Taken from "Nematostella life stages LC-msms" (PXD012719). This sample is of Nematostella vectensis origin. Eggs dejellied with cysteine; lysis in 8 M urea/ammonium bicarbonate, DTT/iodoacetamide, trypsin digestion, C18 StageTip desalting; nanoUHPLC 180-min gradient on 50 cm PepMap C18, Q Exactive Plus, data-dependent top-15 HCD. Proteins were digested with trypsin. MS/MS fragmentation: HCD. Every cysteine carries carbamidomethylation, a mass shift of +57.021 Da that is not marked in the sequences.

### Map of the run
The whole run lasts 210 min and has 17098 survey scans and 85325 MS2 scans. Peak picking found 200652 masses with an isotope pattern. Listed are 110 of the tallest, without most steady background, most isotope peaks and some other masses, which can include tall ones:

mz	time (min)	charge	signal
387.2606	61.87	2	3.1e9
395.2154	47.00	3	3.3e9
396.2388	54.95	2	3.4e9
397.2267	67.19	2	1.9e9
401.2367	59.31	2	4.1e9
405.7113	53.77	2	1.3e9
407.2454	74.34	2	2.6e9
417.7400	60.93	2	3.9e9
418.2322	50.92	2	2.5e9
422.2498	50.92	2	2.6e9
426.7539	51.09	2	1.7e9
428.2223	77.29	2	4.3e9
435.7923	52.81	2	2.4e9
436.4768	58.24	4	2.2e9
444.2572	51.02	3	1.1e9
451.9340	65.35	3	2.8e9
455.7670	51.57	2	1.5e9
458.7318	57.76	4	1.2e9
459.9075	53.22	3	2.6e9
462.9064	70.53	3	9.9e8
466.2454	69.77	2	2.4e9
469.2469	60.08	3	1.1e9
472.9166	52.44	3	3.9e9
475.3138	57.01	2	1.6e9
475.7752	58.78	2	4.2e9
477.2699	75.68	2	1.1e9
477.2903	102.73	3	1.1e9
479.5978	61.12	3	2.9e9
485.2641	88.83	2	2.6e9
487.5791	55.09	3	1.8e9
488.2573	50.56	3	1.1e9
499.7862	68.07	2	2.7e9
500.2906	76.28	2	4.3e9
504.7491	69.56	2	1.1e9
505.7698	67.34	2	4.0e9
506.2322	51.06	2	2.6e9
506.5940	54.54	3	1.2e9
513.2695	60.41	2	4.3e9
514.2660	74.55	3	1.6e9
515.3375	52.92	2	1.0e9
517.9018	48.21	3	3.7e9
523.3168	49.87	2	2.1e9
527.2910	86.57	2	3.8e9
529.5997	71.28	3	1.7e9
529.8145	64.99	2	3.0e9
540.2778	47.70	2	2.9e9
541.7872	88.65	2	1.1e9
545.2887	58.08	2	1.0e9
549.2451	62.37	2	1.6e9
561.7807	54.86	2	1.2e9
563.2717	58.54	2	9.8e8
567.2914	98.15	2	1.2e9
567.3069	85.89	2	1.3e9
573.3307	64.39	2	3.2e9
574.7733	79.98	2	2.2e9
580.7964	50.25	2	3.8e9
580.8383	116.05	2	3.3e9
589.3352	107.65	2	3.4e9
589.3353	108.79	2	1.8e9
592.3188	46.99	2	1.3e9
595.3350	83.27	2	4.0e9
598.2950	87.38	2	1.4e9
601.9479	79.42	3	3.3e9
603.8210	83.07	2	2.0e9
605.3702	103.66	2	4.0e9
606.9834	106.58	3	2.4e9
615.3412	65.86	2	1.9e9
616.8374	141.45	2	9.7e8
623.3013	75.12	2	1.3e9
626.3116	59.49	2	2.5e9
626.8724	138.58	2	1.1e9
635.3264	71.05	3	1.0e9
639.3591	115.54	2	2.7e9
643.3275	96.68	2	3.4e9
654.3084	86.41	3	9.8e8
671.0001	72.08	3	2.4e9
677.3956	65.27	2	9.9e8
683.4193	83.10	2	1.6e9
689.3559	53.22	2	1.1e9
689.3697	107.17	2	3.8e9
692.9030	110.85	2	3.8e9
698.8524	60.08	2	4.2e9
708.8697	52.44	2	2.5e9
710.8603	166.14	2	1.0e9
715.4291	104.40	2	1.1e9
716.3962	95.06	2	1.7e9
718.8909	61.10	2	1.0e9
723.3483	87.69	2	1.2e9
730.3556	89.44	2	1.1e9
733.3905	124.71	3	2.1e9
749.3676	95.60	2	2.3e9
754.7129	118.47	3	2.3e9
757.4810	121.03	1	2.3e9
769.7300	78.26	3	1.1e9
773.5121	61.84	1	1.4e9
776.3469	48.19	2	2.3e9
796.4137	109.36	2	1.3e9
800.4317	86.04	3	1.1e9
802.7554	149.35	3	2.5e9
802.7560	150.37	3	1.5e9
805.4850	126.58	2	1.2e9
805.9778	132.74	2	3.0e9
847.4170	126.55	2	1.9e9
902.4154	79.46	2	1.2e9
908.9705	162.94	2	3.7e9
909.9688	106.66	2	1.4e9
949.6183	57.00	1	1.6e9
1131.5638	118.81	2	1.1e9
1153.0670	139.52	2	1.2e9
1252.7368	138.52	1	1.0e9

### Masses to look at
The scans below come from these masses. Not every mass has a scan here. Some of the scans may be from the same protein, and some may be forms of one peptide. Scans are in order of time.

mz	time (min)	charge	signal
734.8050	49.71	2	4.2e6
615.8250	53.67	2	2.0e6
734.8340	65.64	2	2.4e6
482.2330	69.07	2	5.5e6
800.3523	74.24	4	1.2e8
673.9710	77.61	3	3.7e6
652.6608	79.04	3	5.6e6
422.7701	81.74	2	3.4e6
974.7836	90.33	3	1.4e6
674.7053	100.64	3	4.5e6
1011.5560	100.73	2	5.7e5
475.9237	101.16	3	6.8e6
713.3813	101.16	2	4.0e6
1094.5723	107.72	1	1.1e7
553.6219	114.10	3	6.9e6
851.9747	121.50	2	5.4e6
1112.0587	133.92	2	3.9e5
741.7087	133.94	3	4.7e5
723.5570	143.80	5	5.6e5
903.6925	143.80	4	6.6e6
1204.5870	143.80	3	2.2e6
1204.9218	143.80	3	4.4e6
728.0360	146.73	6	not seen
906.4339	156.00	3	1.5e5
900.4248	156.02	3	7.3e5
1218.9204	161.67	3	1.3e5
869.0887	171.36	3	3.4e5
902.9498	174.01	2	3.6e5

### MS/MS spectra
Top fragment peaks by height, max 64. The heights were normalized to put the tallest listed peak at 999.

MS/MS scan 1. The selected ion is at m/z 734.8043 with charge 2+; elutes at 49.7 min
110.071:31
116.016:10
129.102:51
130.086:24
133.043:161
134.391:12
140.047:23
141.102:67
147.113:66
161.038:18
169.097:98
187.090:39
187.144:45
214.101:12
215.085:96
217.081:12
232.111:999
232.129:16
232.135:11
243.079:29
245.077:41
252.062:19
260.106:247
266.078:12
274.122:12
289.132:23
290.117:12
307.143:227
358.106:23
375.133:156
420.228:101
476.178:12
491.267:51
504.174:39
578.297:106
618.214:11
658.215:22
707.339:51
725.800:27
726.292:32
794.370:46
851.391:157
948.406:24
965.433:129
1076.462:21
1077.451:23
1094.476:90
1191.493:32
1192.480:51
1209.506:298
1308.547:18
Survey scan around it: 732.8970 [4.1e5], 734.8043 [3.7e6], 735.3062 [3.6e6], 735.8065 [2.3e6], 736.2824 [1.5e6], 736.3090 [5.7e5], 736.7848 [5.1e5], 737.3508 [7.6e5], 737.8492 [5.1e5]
Suggested sequence: CVDENGSESALCK (prob. 99%)
Source protein: Uncharacterized protein (NEMVEDRAFT_v1g208066, A7S7P0)
Fragment assignments:
  129.102 y1-H2O+
  130.086 y1-NH3+
  133.043 a1+
  147.113 y1+
  217.081 internal SE
  232.111 a2+
  245.077 internal DE
  260.106 b2+
  274.122 internal LC
  289.132 y2-H2O+
  290.117 y2-NH3+
  307.143 y2+
  375.133 b3+
  420.228 y3+
  476.178 a4+
  491.267 y4+
  504.174 b4+
  578.297 y5+
  618.214 b5+
  658.215 b6-NH3+
  707.339 y6+
  725.800 prec-H2O++
  726.292 prec-NH3++
  794.370 y7+
  851.391 y8+
  948.406 y9-NH3+
  965.433 y9+
  1076.462 y10-H2O+
  1077.451 y10-NH3+
  1094.476 y10+
  1191.493 y11-H2O+
  1192.480 y11-NH3+
  1209.506 y11+

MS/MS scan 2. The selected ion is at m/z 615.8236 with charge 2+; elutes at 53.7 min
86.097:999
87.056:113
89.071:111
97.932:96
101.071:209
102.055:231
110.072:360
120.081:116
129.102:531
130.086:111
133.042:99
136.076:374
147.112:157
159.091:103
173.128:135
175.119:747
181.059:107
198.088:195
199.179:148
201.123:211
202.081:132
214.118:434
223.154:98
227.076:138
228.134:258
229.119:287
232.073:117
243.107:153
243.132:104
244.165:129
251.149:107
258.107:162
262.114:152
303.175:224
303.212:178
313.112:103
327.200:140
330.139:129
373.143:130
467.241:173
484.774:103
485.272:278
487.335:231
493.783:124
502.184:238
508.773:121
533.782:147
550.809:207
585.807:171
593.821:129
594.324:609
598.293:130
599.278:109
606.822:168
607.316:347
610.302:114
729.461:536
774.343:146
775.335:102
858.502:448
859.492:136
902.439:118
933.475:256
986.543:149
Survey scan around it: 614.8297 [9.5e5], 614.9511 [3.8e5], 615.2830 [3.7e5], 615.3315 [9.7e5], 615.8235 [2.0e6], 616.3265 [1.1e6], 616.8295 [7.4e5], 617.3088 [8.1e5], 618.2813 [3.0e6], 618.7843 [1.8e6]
Suggested sequence: (+43.01)-SNQEIEAIKR (prob. 90%)
Source protein: Annexin (NEMVEDRAFT_v1g195888, A7T6G0)
Fragment assignments:
  86.097 imm(L/I)
  87.056 imm(N)
  101.071 imm(Q)
  102.055 imm(E)
  175.119 y1+
  227.076 b2-H2O+
  303.212 y2+
  373.143 b3+
  484.774 y8-H2O++
  485.272 y8-NH3++
  487.335 y4+
  493.783 y8++
  502.184 b4+
  550.809 y9++
  606.822 prec-H2O++
  607.316 prec-NH3++
  729.461 y6+
  858.502 y7+
  986.543 y8+

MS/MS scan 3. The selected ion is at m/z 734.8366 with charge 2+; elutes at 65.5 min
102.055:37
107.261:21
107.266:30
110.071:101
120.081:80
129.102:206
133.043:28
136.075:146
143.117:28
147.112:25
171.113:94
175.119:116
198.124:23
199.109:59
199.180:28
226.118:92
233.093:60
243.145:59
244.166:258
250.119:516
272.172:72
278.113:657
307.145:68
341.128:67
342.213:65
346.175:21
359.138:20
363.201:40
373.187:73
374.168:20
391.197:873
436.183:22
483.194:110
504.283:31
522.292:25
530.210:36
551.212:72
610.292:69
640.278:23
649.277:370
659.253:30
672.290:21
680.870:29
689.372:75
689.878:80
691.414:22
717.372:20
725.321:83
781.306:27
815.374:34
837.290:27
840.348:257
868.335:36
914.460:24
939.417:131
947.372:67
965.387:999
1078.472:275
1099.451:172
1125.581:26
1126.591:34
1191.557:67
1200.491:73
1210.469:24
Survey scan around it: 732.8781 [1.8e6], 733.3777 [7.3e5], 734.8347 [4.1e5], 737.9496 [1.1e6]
Suggested sequence: NYIIPSTEDECK (prob. 99%)
Source protein: Protein DD3-3 (NEMVEDRAFT_v1g190366, A7SJ97)
Fragment assignments:
  102.055 imm(E)
  129.102 y1-H2O+
  133.043 imm(C(cam))
  136.075 imm(Y)
  147.112 y1+
  250.119 a2+
  278.113 b2+
  307.145 y2+
  363.201 a3+
  373.187 b3-H2O+
  374.168 b3-NH3+
  391.197 b3+
  436.183 y3+
  483.194 y8++
  504.283 b4+
  530.210 internal PSTED
  551.212 y4+
  659.253 internal PSTEDE
  781.306 y6+
  868.335 y7+
  947.372 y8-H2O+
  965.387 y8+
  1078.472 y9+
  1191.557 y10+

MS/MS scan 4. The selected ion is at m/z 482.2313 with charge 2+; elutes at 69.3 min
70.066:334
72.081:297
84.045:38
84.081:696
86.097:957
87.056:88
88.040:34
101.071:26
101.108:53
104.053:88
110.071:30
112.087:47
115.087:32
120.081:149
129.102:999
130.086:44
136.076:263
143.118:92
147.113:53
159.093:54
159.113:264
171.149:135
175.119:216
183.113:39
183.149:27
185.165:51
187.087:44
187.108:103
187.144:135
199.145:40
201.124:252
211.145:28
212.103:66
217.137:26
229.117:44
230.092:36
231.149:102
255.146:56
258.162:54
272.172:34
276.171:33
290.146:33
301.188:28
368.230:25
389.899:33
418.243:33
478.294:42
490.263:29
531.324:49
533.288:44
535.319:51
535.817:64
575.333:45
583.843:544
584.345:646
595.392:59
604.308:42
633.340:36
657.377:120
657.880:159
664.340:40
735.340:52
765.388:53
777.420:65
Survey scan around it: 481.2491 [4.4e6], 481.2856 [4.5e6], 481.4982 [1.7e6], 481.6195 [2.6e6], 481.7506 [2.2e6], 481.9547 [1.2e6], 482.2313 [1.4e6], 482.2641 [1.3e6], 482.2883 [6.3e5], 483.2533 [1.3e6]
Suggested sequence: DIMNSIDR (prob. 65%)
Source protein: Annexin (NEMVEDRAFT_v1g195888, A7T6G0), if the peptide is right
Fragment assignments:
  86.097 imm(L/I)
  87.056 imm(N)
  88.040 a1+
  104.053 imm(M)
  112.087 imm(R-NH3)
  175.119 y1+
  201.124 a2+
  229.117 b2+
  290.146 y2+
  490.263 y4+
  604.308 y5+
  735.340 y6+

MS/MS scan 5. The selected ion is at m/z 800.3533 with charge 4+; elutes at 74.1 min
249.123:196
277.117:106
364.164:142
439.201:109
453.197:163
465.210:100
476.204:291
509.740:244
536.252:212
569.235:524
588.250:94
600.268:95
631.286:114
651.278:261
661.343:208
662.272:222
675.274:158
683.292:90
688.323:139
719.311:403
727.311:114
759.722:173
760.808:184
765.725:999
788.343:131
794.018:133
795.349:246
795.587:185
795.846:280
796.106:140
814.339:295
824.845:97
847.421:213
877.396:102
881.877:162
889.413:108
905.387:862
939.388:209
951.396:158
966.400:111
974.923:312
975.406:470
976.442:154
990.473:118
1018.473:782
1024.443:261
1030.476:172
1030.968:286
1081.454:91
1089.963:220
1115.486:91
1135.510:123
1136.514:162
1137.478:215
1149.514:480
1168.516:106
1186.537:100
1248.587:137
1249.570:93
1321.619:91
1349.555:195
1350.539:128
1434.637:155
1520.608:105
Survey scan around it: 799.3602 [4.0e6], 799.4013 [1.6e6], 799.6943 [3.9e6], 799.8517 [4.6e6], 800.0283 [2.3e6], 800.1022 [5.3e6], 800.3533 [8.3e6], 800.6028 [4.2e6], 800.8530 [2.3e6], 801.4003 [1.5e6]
Suggested sequence: FPEATTEELLQNNDDCAICWDNMGKAR (prob. 60%)
Source protein: RING-type E3 ubiquitin transferase (NEMVEDRAFT_v1g125608, A7SP29), if the peptide is right
Fragment assignments:
  795.846 prec-H2O++++
  796.106 prec-NH3++++
  877.396 a8+
  905.387 b8+
  990.473 a9+
  1018.473 b9+
  1137.478 y9+
  1321.619 y11+

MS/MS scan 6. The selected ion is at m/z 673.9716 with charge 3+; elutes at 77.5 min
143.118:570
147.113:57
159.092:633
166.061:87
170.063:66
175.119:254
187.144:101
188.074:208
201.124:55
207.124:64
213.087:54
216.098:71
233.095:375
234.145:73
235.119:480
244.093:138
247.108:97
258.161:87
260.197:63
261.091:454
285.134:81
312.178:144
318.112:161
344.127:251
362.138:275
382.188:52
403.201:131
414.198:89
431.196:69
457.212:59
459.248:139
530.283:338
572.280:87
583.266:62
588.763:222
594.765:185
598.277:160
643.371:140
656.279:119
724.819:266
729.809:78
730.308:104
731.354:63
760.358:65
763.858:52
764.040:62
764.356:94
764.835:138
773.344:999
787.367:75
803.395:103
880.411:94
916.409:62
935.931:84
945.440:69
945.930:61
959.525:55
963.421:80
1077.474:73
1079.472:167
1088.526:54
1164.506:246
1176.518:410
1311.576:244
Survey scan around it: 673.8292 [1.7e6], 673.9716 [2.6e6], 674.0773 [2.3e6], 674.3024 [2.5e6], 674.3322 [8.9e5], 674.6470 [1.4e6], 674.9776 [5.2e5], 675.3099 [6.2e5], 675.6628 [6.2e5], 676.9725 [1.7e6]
Suggested sequence: METIPHFSNCCLAFHR (prob. 99%)
Source protein: Asparagine synthetase [glutamine-hydrolyzing] (NEMVEDRAFT_v1g163815, A7RXD3)
Fragment assignments:
  175.119 y1+
  207.124 internal PH-CO
  233.095 a2+
  235.119 internal PH
  261.091 b2+
  285.134 internal HF
  312.178 y2+
  344.127 b3-H2O+
  362.138 b3+
  382.188 internal PHF
  457.212 b4-H2O+
  459.248 y3+
  530.283 y4+
  572.280 b5+
  583.266 internal PHFSN
  643.371 y5+
  724.819 y11++
  764.835 y12-NH3++
  773.344 y12++
  803.395 y6+
  880.411 y14++
  935.931 y15-H2O++
  963.421 y7+
  1077.474 y8+
  1164.506 y9+
  1311.576 y10+

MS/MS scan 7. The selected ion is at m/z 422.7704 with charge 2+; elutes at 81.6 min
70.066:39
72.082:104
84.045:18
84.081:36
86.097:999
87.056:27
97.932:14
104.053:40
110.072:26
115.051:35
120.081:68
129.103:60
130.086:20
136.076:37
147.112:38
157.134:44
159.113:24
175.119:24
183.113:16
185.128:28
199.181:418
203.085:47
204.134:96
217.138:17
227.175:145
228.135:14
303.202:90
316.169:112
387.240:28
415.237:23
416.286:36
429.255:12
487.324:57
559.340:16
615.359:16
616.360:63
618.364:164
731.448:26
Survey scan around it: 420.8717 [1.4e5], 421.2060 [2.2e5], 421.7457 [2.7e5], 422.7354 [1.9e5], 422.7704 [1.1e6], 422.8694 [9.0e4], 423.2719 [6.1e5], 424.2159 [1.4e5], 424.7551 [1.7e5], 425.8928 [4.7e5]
Suggested sequence: LLMALVGK (prob. 99%)
Source protein: Annexin (NEMVEDRAFT_v1g195888, A7T6G0)
Fragment assignments:
  72.082 imm(V)
  84.081 imm(K-NH3)
  86.097 imm(L/I)
  104.053 imm(M)
  129.103 y1-H2O+
  130.086 y1-NH3+
  147.112 y1+
  157.134 internal AL-CO
  185.128 internal AL
  199.181 a2+
  203.085 internal MA
  204.134 y2+
  227.175 b2+
  303.202 y3+
  316.169 internal LMA
  415.237 internal MALV
  416.286 y4+
  429.255 b4+
  487.324 y5+
  618.364 y6+
  731.448 y7+

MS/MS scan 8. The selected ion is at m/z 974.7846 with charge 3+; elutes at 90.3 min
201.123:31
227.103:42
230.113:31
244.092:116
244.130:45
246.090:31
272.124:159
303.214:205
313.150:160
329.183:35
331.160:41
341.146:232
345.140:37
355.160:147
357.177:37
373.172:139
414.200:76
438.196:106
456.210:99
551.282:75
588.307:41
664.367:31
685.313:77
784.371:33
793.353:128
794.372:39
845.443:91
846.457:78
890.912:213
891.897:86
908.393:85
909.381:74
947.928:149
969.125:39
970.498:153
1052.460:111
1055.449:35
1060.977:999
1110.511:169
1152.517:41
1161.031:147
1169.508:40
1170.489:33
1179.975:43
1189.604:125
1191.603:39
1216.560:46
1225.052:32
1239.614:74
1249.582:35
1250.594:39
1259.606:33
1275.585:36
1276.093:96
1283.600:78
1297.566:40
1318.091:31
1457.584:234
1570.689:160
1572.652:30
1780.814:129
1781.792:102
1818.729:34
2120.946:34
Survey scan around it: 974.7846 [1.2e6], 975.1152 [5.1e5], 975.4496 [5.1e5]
Suggested sequence: DGVTTQTVPENPILCQNFDCNTDKR (prob. 99%)
Source protein: Protein DD3-3 (NEMVEDRAFT_v1g190366, A7SJ97)
Fragment assignments:
  201.123 internal VT
  227.103 internal PE
  230.113 internal TQ
  244.092 internal EN
  244.130 a3+
  272.124 b3+
  303.214 y2+
  313.150 internal TTQ-H2O
  329.183 internal QTV
  331.160 internal TTQ
  341.146 internal PEN
  355.160 b4-H2O+
  373.172 b4+
  438.196 internal PENP
  456.210 b5-H2O+
  551.282 internal PENPI
  664.367 internal PENPIL
  685.313 b7-H2O+
  784.371 b8-H2O+
  793.353 y6+
  890.912 y14++
  908.393 y7+
  947.928 y15++
  969.125 prec-NH3+++
  1052.460 y17-NH3++
  1055.449 y8+
  1060.977 y17++
  1110.511 y18++
  1152.517 y19-NH3++
  1161.031 y19++
  1169.508 y9+
  1216.560 y20-NH3++
  1225.052 y20++
  1275.585 y21++
  1276.093 y21++ 13C
  1297.566 y10+
  1457.584 y11+
  1570.689 y12+
  1780.814 y14+
  2120.946 y17+

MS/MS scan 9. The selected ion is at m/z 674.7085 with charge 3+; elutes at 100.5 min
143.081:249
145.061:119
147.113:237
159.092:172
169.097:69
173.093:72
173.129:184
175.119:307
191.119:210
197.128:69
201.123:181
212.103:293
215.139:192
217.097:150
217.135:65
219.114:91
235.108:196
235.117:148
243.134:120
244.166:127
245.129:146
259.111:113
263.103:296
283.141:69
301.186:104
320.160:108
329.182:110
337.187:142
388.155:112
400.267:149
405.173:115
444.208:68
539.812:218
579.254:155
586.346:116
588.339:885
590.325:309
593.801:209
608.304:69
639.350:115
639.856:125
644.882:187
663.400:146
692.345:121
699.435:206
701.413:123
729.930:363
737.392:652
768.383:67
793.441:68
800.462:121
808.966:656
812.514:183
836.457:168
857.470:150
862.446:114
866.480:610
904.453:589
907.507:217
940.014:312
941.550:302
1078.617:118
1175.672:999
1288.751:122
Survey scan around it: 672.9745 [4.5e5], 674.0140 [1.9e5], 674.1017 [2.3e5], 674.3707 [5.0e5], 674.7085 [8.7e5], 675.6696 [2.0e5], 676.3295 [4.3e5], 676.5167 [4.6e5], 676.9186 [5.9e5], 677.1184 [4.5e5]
Suggested sequence: AAFDGTGLLPHEILWRPK isolated at M+1 (prob. 99%)
Source protein: Asparagine synthetase [glutamine-hydrolyzing] (NEMVEDRAFT_v1g163815, A7RXD3)
Fragment assignments:
  143.081 b2+
  147.113 y1+
  159.092 imm(W)
  191.119 internal AF-CO
  215.139 internal EI-CO
  219.114 internal AF
  235.108 internal FD-CO
  235.117 internal PH
  243.134 internal EI
  244.166 y2+
  263.103 internal FD
  329.182 internal GTGL
  400.267 y3+
  405.173 b4+
  539.812 y8++
  586.346 y4+
  588.339 y9++
  644.882 y10++
  699.435 y5+
  729.930 y12++
  800.462 y14-NH3++
  808.966 y14++
  812.514 y6+
  857.470 y15-H2O++
  866.480 y15++
  940.014 y16++
  941.550 y7+
  1078.617 y8+
  1175.672 y9+
  1288.751 y10+

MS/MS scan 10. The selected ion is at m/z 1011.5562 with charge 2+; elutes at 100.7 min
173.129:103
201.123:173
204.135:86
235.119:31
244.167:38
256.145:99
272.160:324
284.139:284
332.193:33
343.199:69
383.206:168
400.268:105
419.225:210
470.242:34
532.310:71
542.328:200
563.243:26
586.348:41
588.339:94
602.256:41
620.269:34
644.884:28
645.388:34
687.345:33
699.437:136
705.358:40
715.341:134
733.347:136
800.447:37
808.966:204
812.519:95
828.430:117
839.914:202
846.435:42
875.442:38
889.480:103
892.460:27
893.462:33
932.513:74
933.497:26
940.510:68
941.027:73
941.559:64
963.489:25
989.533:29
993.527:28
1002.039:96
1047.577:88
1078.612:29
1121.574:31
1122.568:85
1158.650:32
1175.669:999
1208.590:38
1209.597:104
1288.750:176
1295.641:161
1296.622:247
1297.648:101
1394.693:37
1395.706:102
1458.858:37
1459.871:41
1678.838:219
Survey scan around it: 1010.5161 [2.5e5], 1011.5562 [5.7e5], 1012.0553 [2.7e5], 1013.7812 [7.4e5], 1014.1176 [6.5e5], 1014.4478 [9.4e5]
Suggested sequence: AAFDGTGLLPHEILWRPK isolated at M+1 (prob. 99%)
Source protein: Asparagine synthetase [glutamine-hydrolyzing] (NEMVEDRAFT_v1g163815, A7RXD3)
Fragment assignments:
  235.119 internal PH
  244.167 y2+
  272.160 internal TGL
  400.268 y3+
  563.243 b6+
  586.348 y4+
  588.339 y9++
  602.256 b7-H2O+
  620.269 b7+
  644.884 y10++
  645.388 y10++ 13C
  699.437 y5+
  705.358 a8+
  715.341 b8-H2O+
  733.347 b8+
  800.447 y14-NH3++
  808.966 y14++
  812.519 y6+
  828.430 b9-H2O+
  846.435 b9+
  889.480 b16++
  941.559 y7+
  1002.039 prec-H2O++
  1078.612 y8+
  1158.650 y9-NH3+
  1175.669 y9+
  1209.597 b12+
  1288.750 y10+
  1458.858 y12+
  1459.871 y12+ 13C

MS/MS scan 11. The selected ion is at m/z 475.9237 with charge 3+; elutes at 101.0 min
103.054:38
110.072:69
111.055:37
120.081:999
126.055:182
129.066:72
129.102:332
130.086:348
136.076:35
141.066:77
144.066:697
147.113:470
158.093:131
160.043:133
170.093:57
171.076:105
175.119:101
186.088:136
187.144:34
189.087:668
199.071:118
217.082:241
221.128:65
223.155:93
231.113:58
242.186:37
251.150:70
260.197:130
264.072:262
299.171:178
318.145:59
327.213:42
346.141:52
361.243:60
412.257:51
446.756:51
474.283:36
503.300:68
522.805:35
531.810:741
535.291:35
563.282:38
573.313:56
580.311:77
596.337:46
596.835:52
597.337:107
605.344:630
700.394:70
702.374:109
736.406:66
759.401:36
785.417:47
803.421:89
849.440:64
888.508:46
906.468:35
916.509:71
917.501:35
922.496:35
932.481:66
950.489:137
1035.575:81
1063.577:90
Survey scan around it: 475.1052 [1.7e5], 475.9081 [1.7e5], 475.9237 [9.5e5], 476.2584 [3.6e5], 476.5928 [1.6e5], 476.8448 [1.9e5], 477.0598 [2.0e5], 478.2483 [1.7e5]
Suggested sequence: DTFGIRPMFTLK (prob. 99%)
Source protein: Asparagine synthetase [glutamine-hydrolyzing] (NEMVEDRAFT_v1g163815, A7RXD3)
Fragment assignments:
  120.081 imm(F)
  129.102 y1-H2O+
  130.086 y1-NH3+
  147.113 y1+
  189.087 a2+
  199.071 b2-H2O+
  217.082 b2+
  242.186 y2-H2O+
  260.197 y2+
  327.213 internal GIR
  346.141 b3-H2O+
  361.243 y3+
  446.756 y7++
  474.283 internal FGIR
  503.300 y8++
  522.805 y9-H2O++
  531.810 y9++
  596.337 y10-H2O++
  596.835 y10-NH3++
  605.344 y10++
  736.406 y6+

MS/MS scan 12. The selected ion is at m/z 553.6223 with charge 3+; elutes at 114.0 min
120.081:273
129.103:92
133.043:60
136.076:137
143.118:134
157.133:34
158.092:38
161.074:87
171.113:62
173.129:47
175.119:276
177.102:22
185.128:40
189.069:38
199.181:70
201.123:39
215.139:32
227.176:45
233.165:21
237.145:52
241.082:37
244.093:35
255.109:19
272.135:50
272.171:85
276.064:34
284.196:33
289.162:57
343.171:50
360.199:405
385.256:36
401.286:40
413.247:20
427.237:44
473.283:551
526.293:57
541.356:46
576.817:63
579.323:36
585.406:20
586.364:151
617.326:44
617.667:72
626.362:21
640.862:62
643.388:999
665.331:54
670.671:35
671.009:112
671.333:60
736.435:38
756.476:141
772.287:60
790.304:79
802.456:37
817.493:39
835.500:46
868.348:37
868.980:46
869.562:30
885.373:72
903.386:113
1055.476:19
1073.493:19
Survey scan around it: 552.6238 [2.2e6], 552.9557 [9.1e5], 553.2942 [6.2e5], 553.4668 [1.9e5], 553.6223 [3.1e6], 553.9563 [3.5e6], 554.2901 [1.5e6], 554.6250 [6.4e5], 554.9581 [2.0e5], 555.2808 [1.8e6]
Suggested sequence: GMGTNEAELIGILANR (prob. 99%)
Source protein: Annexin (NEMVEDRAFT_v1g195888, A7T6G0)
Fragment assignments:
  143.118 internal IG-CO
  157.133 internal LA-CO
  158.092 y1-NH3+
  161.074 a2+
  171.113 internal IG
  175.119 y1+
  185.128 internal LA
  189.069 b2+
  199.181 internal LI-CO
  227.176 internal LI
  237.145 y4++
  244.093 internal NE
  272.135 y2-NH3+
  284.196 internal LIG
  289.162 y2+
  343.171 y3-NH3+
  360.199 y3+
  473.283 y4+
  586.364 y5+
  626.362 y6-NH3+
  643.388 y6+
  756.476 y7+
  772.287 b8-H2O+
  790.304 b8+
  869.562 y8+
  885.373 b9-H2O+
  903.386 b9+
  1055.476 b11-H2O+
  1073.493 b11+

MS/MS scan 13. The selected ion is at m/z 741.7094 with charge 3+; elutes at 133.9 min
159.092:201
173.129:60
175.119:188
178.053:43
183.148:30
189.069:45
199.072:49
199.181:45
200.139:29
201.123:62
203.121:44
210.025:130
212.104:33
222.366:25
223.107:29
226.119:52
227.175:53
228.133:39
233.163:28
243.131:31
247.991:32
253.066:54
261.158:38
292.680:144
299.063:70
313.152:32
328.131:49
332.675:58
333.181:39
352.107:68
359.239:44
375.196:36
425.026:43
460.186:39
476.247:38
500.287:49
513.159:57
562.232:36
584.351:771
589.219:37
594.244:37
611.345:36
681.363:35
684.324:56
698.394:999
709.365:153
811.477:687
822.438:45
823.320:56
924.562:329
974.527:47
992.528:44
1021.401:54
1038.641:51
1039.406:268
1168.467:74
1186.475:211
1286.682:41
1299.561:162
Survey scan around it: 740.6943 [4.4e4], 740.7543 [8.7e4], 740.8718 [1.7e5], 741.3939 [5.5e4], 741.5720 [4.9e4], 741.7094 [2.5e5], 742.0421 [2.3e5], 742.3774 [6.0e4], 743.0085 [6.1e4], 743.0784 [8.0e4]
Suggested sequence: MGVGDEYASEFLLINPQALR (prob. 99%)
Source protein: Protein DD3-3 (NEMVEDRAFT_v1g190366, A7SJ97)
Fragment assignments:
  175.119 y1+
  189.069 b2+
  199.181 internal LL-CO
  200.139 internal IN-CO
  212.104 internal NP
  226.119 internal PQ
  227.175 internal LL
  228.133 internal IN
  233.163 internal FL-CO
  261.158 internal FL
  292.680 y5++
  359.239 y3+
  460.186 b5+
  584.351 y5+
  681.363 y6-NH3+
  698.394 y6+
  811.477 y7+
  924.562 y8+
  1021.401 b10-H2O+
  1039.406 b10+
  1168.467 b11-H2O+
  1186.475 b11+
  1299.561 b12+

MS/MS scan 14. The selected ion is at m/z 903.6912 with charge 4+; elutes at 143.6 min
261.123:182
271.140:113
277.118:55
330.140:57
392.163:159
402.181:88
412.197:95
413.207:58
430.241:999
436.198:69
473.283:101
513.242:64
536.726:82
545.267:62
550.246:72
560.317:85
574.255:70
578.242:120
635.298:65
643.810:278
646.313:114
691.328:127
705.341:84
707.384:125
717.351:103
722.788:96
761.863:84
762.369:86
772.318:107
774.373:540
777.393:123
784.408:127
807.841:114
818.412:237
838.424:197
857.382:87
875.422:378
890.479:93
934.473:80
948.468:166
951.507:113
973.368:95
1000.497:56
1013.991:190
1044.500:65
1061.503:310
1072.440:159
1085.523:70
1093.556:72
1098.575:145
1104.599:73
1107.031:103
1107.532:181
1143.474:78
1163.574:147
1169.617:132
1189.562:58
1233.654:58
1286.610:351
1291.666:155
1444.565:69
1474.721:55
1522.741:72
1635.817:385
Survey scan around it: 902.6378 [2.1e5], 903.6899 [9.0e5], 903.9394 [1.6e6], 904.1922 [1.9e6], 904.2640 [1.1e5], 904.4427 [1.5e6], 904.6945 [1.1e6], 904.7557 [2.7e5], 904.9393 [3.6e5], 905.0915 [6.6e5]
Suggested sequence: SVFEELFPGHHELIPYMWLPQWTGATDPSAR (prob. 99%)
Source protein: Asparagine synthetase [glutamine-hydrolyzing] (NEMVEDRAFT_v1g163815, A7RXD3)
Fragment assignments:
  261.123 internal PY
  277.118 internal FE
  392.163 internal PYM
  412.197 internal PQW
  430.241 y4+
  513.242 internal PQWT
  545.267 y5+
  574.255 b5-H2O+
  578.242 internal PYMW
  635.298 y12-NH3++
  643.810 y12++
  646.313 y6+
  691.328 internal PYMWL
  705.341 b6+
  717.351 y7+
  761.863 b13++
  762.369 b13++ 13C
  774.373 y8+
  818.412 b14++
  875.422 y9+
  948.468 b16++
  1013.991 b17++
  1061.503 y10+
  1107.031 b18++
  1107.532 b18++ 13C
  1163.574 b19++
  1189.562 y11+
  1286.610 y12+
  1474.721 b25-H2O++
  1522.741 b13+
  1635.817 b14+

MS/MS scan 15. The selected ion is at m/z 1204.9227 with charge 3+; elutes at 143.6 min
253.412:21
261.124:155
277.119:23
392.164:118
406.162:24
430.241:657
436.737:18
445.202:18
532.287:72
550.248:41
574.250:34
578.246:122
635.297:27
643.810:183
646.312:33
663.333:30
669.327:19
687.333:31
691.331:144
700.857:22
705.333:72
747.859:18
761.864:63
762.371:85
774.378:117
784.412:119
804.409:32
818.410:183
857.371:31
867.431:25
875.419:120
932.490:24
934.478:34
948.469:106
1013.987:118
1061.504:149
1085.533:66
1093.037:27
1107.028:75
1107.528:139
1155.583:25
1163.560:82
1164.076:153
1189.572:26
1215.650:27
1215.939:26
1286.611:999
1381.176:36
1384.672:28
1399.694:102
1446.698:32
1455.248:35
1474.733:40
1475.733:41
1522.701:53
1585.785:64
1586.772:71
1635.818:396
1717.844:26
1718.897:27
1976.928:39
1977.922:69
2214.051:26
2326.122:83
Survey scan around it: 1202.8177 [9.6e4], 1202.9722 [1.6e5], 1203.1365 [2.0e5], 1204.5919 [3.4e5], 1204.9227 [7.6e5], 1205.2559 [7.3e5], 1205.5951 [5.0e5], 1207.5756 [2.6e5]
Suggested sequence: SVFEELFPGHHELIPYMWLPQWTGATDPSAR isolated at M+1 (prob. 90%)
Source protein: Asparagine synthetase [glutamine-hydrolyzing] (NEMVEDRAFT_v1g163815, A7RXD3)
Fragment assignments:
  261.124 internal PY
  277.119 internal FE
  392.164 internal PYM
  406.162 internal FEE
  430.241 y4+
  445.202 b4-H2O+
  574.250 b5-H2O+
  578.246 internal PYMW
  635.297 y12-NH3++
  643.810 y12++
  646.312 y6+
  687.333 b6-H2O+
  691.331 internal PYMWL
  705.333 b6+
  761.864 b13++
  762.371 b13++ 13C
  774.378 y8+
  818.410 b14++
  875.419 y9+
  948.469 b16++
  1013.987 b17++
  1061.504 y10+
  1093.037 y19-H2O++
  1107.028 b18++
  1107.528 b18++ 13C
  1163.560 b19++
  1189.572 y11+
  1286.611 y12+
  1399.694 y13+
  1474.733 b25-H2O++
  1585.785 y14+
  1635.818 b14+
  1976.928 y17+
  1977.922 y17+ 13C
  2326.122 b19+

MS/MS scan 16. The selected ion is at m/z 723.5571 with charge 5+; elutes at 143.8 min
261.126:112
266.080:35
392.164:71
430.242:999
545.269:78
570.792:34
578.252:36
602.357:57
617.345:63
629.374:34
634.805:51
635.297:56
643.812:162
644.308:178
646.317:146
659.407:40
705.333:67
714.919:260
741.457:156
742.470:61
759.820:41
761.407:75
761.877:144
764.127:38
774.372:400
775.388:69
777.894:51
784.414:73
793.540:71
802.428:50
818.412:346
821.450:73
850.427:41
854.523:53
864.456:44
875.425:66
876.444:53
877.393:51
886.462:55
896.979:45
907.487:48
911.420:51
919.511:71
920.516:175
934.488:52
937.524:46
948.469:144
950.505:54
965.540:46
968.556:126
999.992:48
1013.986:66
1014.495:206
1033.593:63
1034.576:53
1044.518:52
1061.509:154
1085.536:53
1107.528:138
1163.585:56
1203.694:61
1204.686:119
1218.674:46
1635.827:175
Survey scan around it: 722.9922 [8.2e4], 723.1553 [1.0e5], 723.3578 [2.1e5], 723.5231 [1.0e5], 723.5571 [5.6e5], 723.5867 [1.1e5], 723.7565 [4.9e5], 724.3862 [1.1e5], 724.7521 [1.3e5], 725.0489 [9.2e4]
Suggested sequence: SVFEELFPGHHELIPYMWLPQWTGATDPSAR isolated at M+2 (prob. 90%)
Source protein: Asparagine synthetase [glutamine-hydrolyzing] (NEMVEDRAFT_v1g163815, A7RXD3)
Fragment assignments:
  261.126 internal PY
  392.164 internal PYM
  430.242 y4+
  545.269 y5+
  634.805 y12-H2O++
  635.297 y12-NH3++
  643.812 y12++
  644.308 y12++ 13C
  646.317 y6+
  705.333 b6+
  761.877 b13++
  774.372 y8+
  818.412 b14++
  875.425 y9+
  948.469 b16++
  1013.986 b17++
  1014.495 b17++ 13C
  1061.509 y10+
  1163.585 b19++
  1635.827 b14+

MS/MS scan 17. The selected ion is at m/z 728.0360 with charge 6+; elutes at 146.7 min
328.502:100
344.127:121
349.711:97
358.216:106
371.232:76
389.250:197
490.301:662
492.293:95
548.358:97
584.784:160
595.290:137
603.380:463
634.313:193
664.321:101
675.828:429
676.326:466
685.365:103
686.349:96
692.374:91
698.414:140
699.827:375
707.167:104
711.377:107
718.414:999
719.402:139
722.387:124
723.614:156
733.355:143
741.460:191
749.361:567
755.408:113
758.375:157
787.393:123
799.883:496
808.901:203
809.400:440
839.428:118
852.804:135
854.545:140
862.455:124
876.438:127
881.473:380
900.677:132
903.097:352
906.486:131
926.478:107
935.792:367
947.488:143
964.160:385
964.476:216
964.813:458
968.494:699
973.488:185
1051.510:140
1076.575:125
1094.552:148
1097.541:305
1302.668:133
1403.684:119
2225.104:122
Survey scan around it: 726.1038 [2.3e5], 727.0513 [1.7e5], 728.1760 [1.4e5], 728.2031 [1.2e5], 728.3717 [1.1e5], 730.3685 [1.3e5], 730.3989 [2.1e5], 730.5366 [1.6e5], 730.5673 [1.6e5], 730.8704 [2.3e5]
Suggested sequence: VAAHIGSEHHEVTFTPEEGIQALHDVIYALESYDITTIR isolated at M+1 (prob. 90%)
Source protein: Asparagine synthetase [glutamine-hydrolyzing] (NEMVEDRAFT_v1g163815, A7RXD3)
Fragment assignments:
  389.250 y3+
  490.301 y4+
  492.293 b5+
  584.784 b11++
  603.380 y5+
  634.313 b12++
  675.828 b13-H2O++
  676.326 b13-H2O++ 13C
  718.414 y6+
  749.361 b14-H2O++
  758.375 b14++
  799.883 b15-H2O++
  808.901 b15++
  809.400 b15++ 13C
  881.473 y7+
  935.792 b26+++
  968.494 y8+
  973.488 b27+++
  1051.510 b29+++
  1097.541 y9+

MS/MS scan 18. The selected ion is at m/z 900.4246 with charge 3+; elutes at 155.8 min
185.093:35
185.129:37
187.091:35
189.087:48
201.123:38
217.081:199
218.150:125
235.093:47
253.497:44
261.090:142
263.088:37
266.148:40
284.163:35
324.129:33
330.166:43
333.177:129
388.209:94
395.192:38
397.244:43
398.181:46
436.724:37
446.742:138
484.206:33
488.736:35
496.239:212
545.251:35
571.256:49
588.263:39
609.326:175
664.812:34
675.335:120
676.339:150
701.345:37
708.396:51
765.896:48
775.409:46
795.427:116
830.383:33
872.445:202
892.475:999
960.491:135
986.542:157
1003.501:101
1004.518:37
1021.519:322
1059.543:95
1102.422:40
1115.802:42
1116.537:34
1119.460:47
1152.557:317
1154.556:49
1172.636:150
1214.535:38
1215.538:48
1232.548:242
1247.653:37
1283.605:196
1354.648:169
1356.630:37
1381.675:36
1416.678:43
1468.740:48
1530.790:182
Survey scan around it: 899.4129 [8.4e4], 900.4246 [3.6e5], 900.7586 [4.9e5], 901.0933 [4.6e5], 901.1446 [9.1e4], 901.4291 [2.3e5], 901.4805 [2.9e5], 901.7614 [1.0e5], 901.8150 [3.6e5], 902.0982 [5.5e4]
Suggested sequence: SELSGNLEECLLAMMEPSVLYDAK (prob. 99%)
Source protein: Annexin (NEMVEDRAFT_v1g195888, A7T6G0)
Fragment assignments:
  185.093 internal PS
  185.129 internal LA
  189.087 a2+
  201.123 y2-NH3+
  217.081 b2+
  218.150 y2+
  235.093 internal MM-CO
  261.090 internal ME
  263.088 internal MM
  266.148 internal PSV-H2O
  284.163 internal PSV
  330.166 b3+
  333.177 y3+
  397.244 internal PSVL
  446.742 y8++
  496.239 y4+
  588.263 b6+
  609.326 y5+
  675.335 internal PSVLYD
  701.345 b7+
  708.396 y6+
  795.427 y7+
  830.383 b8+
  892.475 y8+
  1003.501 y9-H2O+
  1021.519 y9+
  1102.422 b10-NH3+
  1119.460 b10+
  1152.557 y10+
  1214.535 b11-H2O+
  1215.538 b11-NH3+
  1232.548 b11+
  1283.605 y11+
  1354.648 y12+
  1416.678 b13+

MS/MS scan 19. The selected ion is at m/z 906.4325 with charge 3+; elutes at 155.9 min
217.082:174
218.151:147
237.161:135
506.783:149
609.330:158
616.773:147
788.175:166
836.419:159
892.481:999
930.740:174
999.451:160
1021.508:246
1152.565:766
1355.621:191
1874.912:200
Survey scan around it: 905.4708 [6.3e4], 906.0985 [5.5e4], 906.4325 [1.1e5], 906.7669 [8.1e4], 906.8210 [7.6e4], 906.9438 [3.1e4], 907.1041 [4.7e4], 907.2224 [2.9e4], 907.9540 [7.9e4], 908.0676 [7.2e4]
Suggested sequence: SELSGNLEECLLAM(+15.99)MEPSVLYDAK isolated at M+2 (prob. 85%)
Source protein: Annexin (NEMVEDRAFT_v1g195888, A7T6G0)
Fragment assignments:
  217.082 b2+
  218.151 y2+
  609.330 y5+
  892.481 y8+
  999.451 y17-NH3++
  1021.508 y9+
  1152.565 y10+

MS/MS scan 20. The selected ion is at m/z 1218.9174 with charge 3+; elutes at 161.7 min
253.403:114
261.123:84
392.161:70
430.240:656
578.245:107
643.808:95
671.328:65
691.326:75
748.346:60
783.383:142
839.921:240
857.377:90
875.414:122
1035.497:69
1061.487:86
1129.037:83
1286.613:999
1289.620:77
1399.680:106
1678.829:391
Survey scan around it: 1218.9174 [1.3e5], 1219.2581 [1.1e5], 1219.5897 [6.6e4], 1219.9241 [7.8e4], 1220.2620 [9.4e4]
Suggested sequence: none found

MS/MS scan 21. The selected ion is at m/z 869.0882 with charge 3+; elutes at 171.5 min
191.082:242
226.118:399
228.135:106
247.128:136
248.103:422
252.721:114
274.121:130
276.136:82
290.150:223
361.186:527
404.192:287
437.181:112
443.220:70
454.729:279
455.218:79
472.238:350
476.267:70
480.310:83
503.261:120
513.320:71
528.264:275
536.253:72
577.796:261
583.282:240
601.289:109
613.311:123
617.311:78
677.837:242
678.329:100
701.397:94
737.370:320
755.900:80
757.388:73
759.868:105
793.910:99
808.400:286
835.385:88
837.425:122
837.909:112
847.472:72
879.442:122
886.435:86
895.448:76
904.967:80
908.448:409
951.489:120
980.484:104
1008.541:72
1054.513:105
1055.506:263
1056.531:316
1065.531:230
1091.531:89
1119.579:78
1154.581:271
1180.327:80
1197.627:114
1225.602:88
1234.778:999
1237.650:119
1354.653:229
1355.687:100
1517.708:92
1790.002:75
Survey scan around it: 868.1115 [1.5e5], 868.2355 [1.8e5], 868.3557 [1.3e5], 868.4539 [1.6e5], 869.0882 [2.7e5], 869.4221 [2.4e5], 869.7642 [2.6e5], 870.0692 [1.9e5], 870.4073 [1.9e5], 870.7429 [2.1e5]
Suggested sequence: VRPDDPIDFVAEYLFQNNPQID (prob. 90%)
Source protein: Adenylate kinase 7 (NEMVEDRAFT_v1g170937, A7SIC3)
Fragment assignments:
  226.118 b4-NH3++
  247.128 y2+
  454.729 b8++
  455.218 y4-NH3+
  472.238 y4+
  503.261 internal LFQN
  528.264 b9++
  577.796 b10++
  583.282 b5+
  613.311 b11++
  677.837 b12++
  908.448 b8+
  1055.506 b9+
  1154.581 b10+
  1197.627 a11+
  1225.602 b11+
  1354.653 b12+
  1517.708 b13+

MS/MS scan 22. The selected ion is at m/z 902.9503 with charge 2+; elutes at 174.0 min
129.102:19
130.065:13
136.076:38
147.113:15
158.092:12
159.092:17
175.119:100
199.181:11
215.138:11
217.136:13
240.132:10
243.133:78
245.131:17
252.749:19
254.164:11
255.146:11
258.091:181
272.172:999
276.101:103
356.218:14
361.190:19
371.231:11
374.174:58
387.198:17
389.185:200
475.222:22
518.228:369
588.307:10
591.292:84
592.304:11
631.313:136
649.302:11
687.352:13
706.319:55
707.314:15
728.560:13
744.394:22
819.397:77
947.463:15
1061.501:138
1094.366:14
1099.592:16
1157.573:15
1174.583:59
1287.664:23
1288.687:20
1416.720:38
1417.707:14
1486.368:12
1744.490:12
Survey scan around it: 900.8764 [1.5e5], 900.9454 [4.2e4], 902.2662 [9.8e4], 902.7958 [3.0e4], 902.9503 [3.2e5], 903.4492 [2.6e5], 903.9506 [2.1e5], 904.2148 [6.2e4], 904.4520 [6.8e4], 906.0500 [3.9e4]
Suggested sequence: (+43.01)-TMLELINQLDGFDPR (prob. 90%)
Source protein: 26S proteasome regulatory subunit 7 (NEMVEDRAFT_v1g189255, A7SFJ3)
Fragment assignments:
  158.092 y1-NH3+
  175.119 y1+
  215.138 internal LE-CO
  217.136 internal ML-CO
  243.133 internal LE
  245.131 internal ML
  255.146 y2-NH3+
  258.091 b2-H2O+
  272.172 y2+
  276.101 b2+
  356.218 internal LEL
  361.190 a3+
  374.174 internal MLE
  387.198 y3+
  389.185 b3+
  518.228 b4+
  591.292 y5+
  631.313 b5+
  706.319 y6+
  744.394 b6+
  819.397 y7+
  947.463 y8+
  1061.501 y9+
  1099.592 b9+
  1157.573 y10-NH3+
  1174.583 y10+
  1287.664 y11+
  1416.720 y12+

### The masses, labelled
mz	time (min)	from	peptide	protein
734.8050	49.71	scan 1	CVDENGSESALCK	Uncharacterized protein (A7S7P0)
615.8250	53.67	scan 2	(+43.01)-SNQEIEAIKR	Annexin (A7T6G0)
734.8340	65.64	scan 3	NYIIPSTEDECK	Protein DD3-3 (A7SJ97)
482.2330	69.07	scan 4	DIMNSIDR (uncertain)	Annexin (A7T6G0), if the peptide is right
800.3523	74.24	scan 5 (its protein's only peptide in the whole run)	FPEATTEELLQNNDDCAICWDNMGKAR (uncertain)	RING-type E3 ubiquitin transferase (A7SP29), if the peptide is right (rests on one peptide)
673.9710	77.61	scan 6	METIPHFSNCCLAFHR	Asparagine synthetase [glutamine-hydrolyzing] (A7RXD3)
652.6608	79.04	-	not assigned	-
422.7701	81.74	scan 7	LLMALVGK	Annexin (A7T6G0)
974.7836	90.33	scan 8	DGVTTQTVPENPILCQNFDCNTDKR	Protein DD3-3 (A7SJ97)
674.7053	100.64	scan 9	AAFDGTGLLPHEILWRPK isolated at M+1	Asparagine synthetase [glutamine-hydrolyzing] (A7RXD3)
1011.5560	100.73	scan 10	AAFDGTGLLPHEILWRPK isolated at M+1	Asparagine synthetase [glutamine-hydrolyzing] (A7RXD3)
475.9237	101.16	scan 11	DTFGIRPMFTLK	Asparagine synthetase [glutamine-hydrolyzing] (A7RXD3)
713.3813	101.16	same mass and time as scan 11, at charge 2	DTFGIRPMFTLK	Asparagine synthetase [glutamine-hydrolyzing] (A7RXD3)
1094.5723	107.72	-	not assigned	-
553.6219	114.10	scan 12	GMGTNEAELIGILANR	Annexin (A7T6G0)
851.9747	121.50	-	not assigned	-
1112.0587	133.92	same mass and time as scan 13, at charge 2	MGVGDEYASEFLLINPQALR	Protein DD3-3 (A7SJ97)
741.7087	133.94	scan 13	MGVGDEYASEFLLINPQALR	Protein DD3-3 (A7SJ97)
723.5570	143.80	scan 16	SVFEELFPGHHELIPYMWLPQWTGATDPSAR isolated at M+2	Asparagine synthetase [glutamine-hydrolyzing] (A7RXD3)
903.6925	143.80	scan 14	SVFEELFPGHHELIPYMWLPQWTGATDPSAR	Asparagine synthetase [glutamine-hydrolyzing] (A7RXD3)
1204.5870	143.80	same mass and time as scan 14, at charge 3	SVFEELFPGHHELIPYMWLPQWTGATDPSAR	Asparagine synthetase [glutamine-hydrolyzing] (A7RXD3)
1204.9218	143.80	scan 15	SVFEELFPGHHELIPYMWLPQWTGATDPSAR isolated at M+1	Asparagine synthetase [glutamine-hydrolyzing] (A7RXD3)
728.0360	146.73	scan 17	VAAHIGSEHHEVTFTPEEGIQALHDVIYALESYDITTIR isolated at M+1	Asparagine synthetase [glutamine-hydrolyzing] (A7RXD3)
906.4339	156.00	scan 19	SELSGNLEECLLAM(+15.99)MEPSVLYDAK isolated at M+2	Annexin (A7T6G0)
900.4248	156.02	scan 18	SELSGNLEECLLAMMEPSVLYDAK	Annexin (A7T6G0)
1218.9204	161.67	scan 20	not assigned	-
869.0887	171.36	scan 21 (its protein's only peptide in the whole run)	VRPDDPIDFVAEYLFQNNPQID	Adenylate kinase 7 (A7SIC3) (rests on one peptide)
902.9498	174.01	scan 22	(+43.01)-TMLELINQLDGFDPR	26S proteasome regulatory subunit 7 (A7SFJ3)

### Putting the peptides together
- Scans 2, 7, 12, 18 and 19: 4 peptides of Annexin (NEMVEDRAFT_v1g195888, A7T6G0). These scans cover residues 3-18, 44-67, 91-100 and 284-291 of its 292 residues. Scan 4 may belong here too.
- Scans 3, 8 and 13: 3 peptides of Protein DD3-3 (NEMVEDRAFT_v1g190366, A7SJ97). These scans cover residues 99-123, 231-242 and 639-658 of its 771 residues.
- Scans 6, 9, 10, 11, 14, 15, 16 and 17: 5 peptides of Asparagine synthetase [glutamine-hydrolyzing] (NEMVEDRAFT_v1g163815, A7RXD3). These scans cover residues 33-48, 137-148, 299-337, 447-464 and 519-549 of its 555 residues.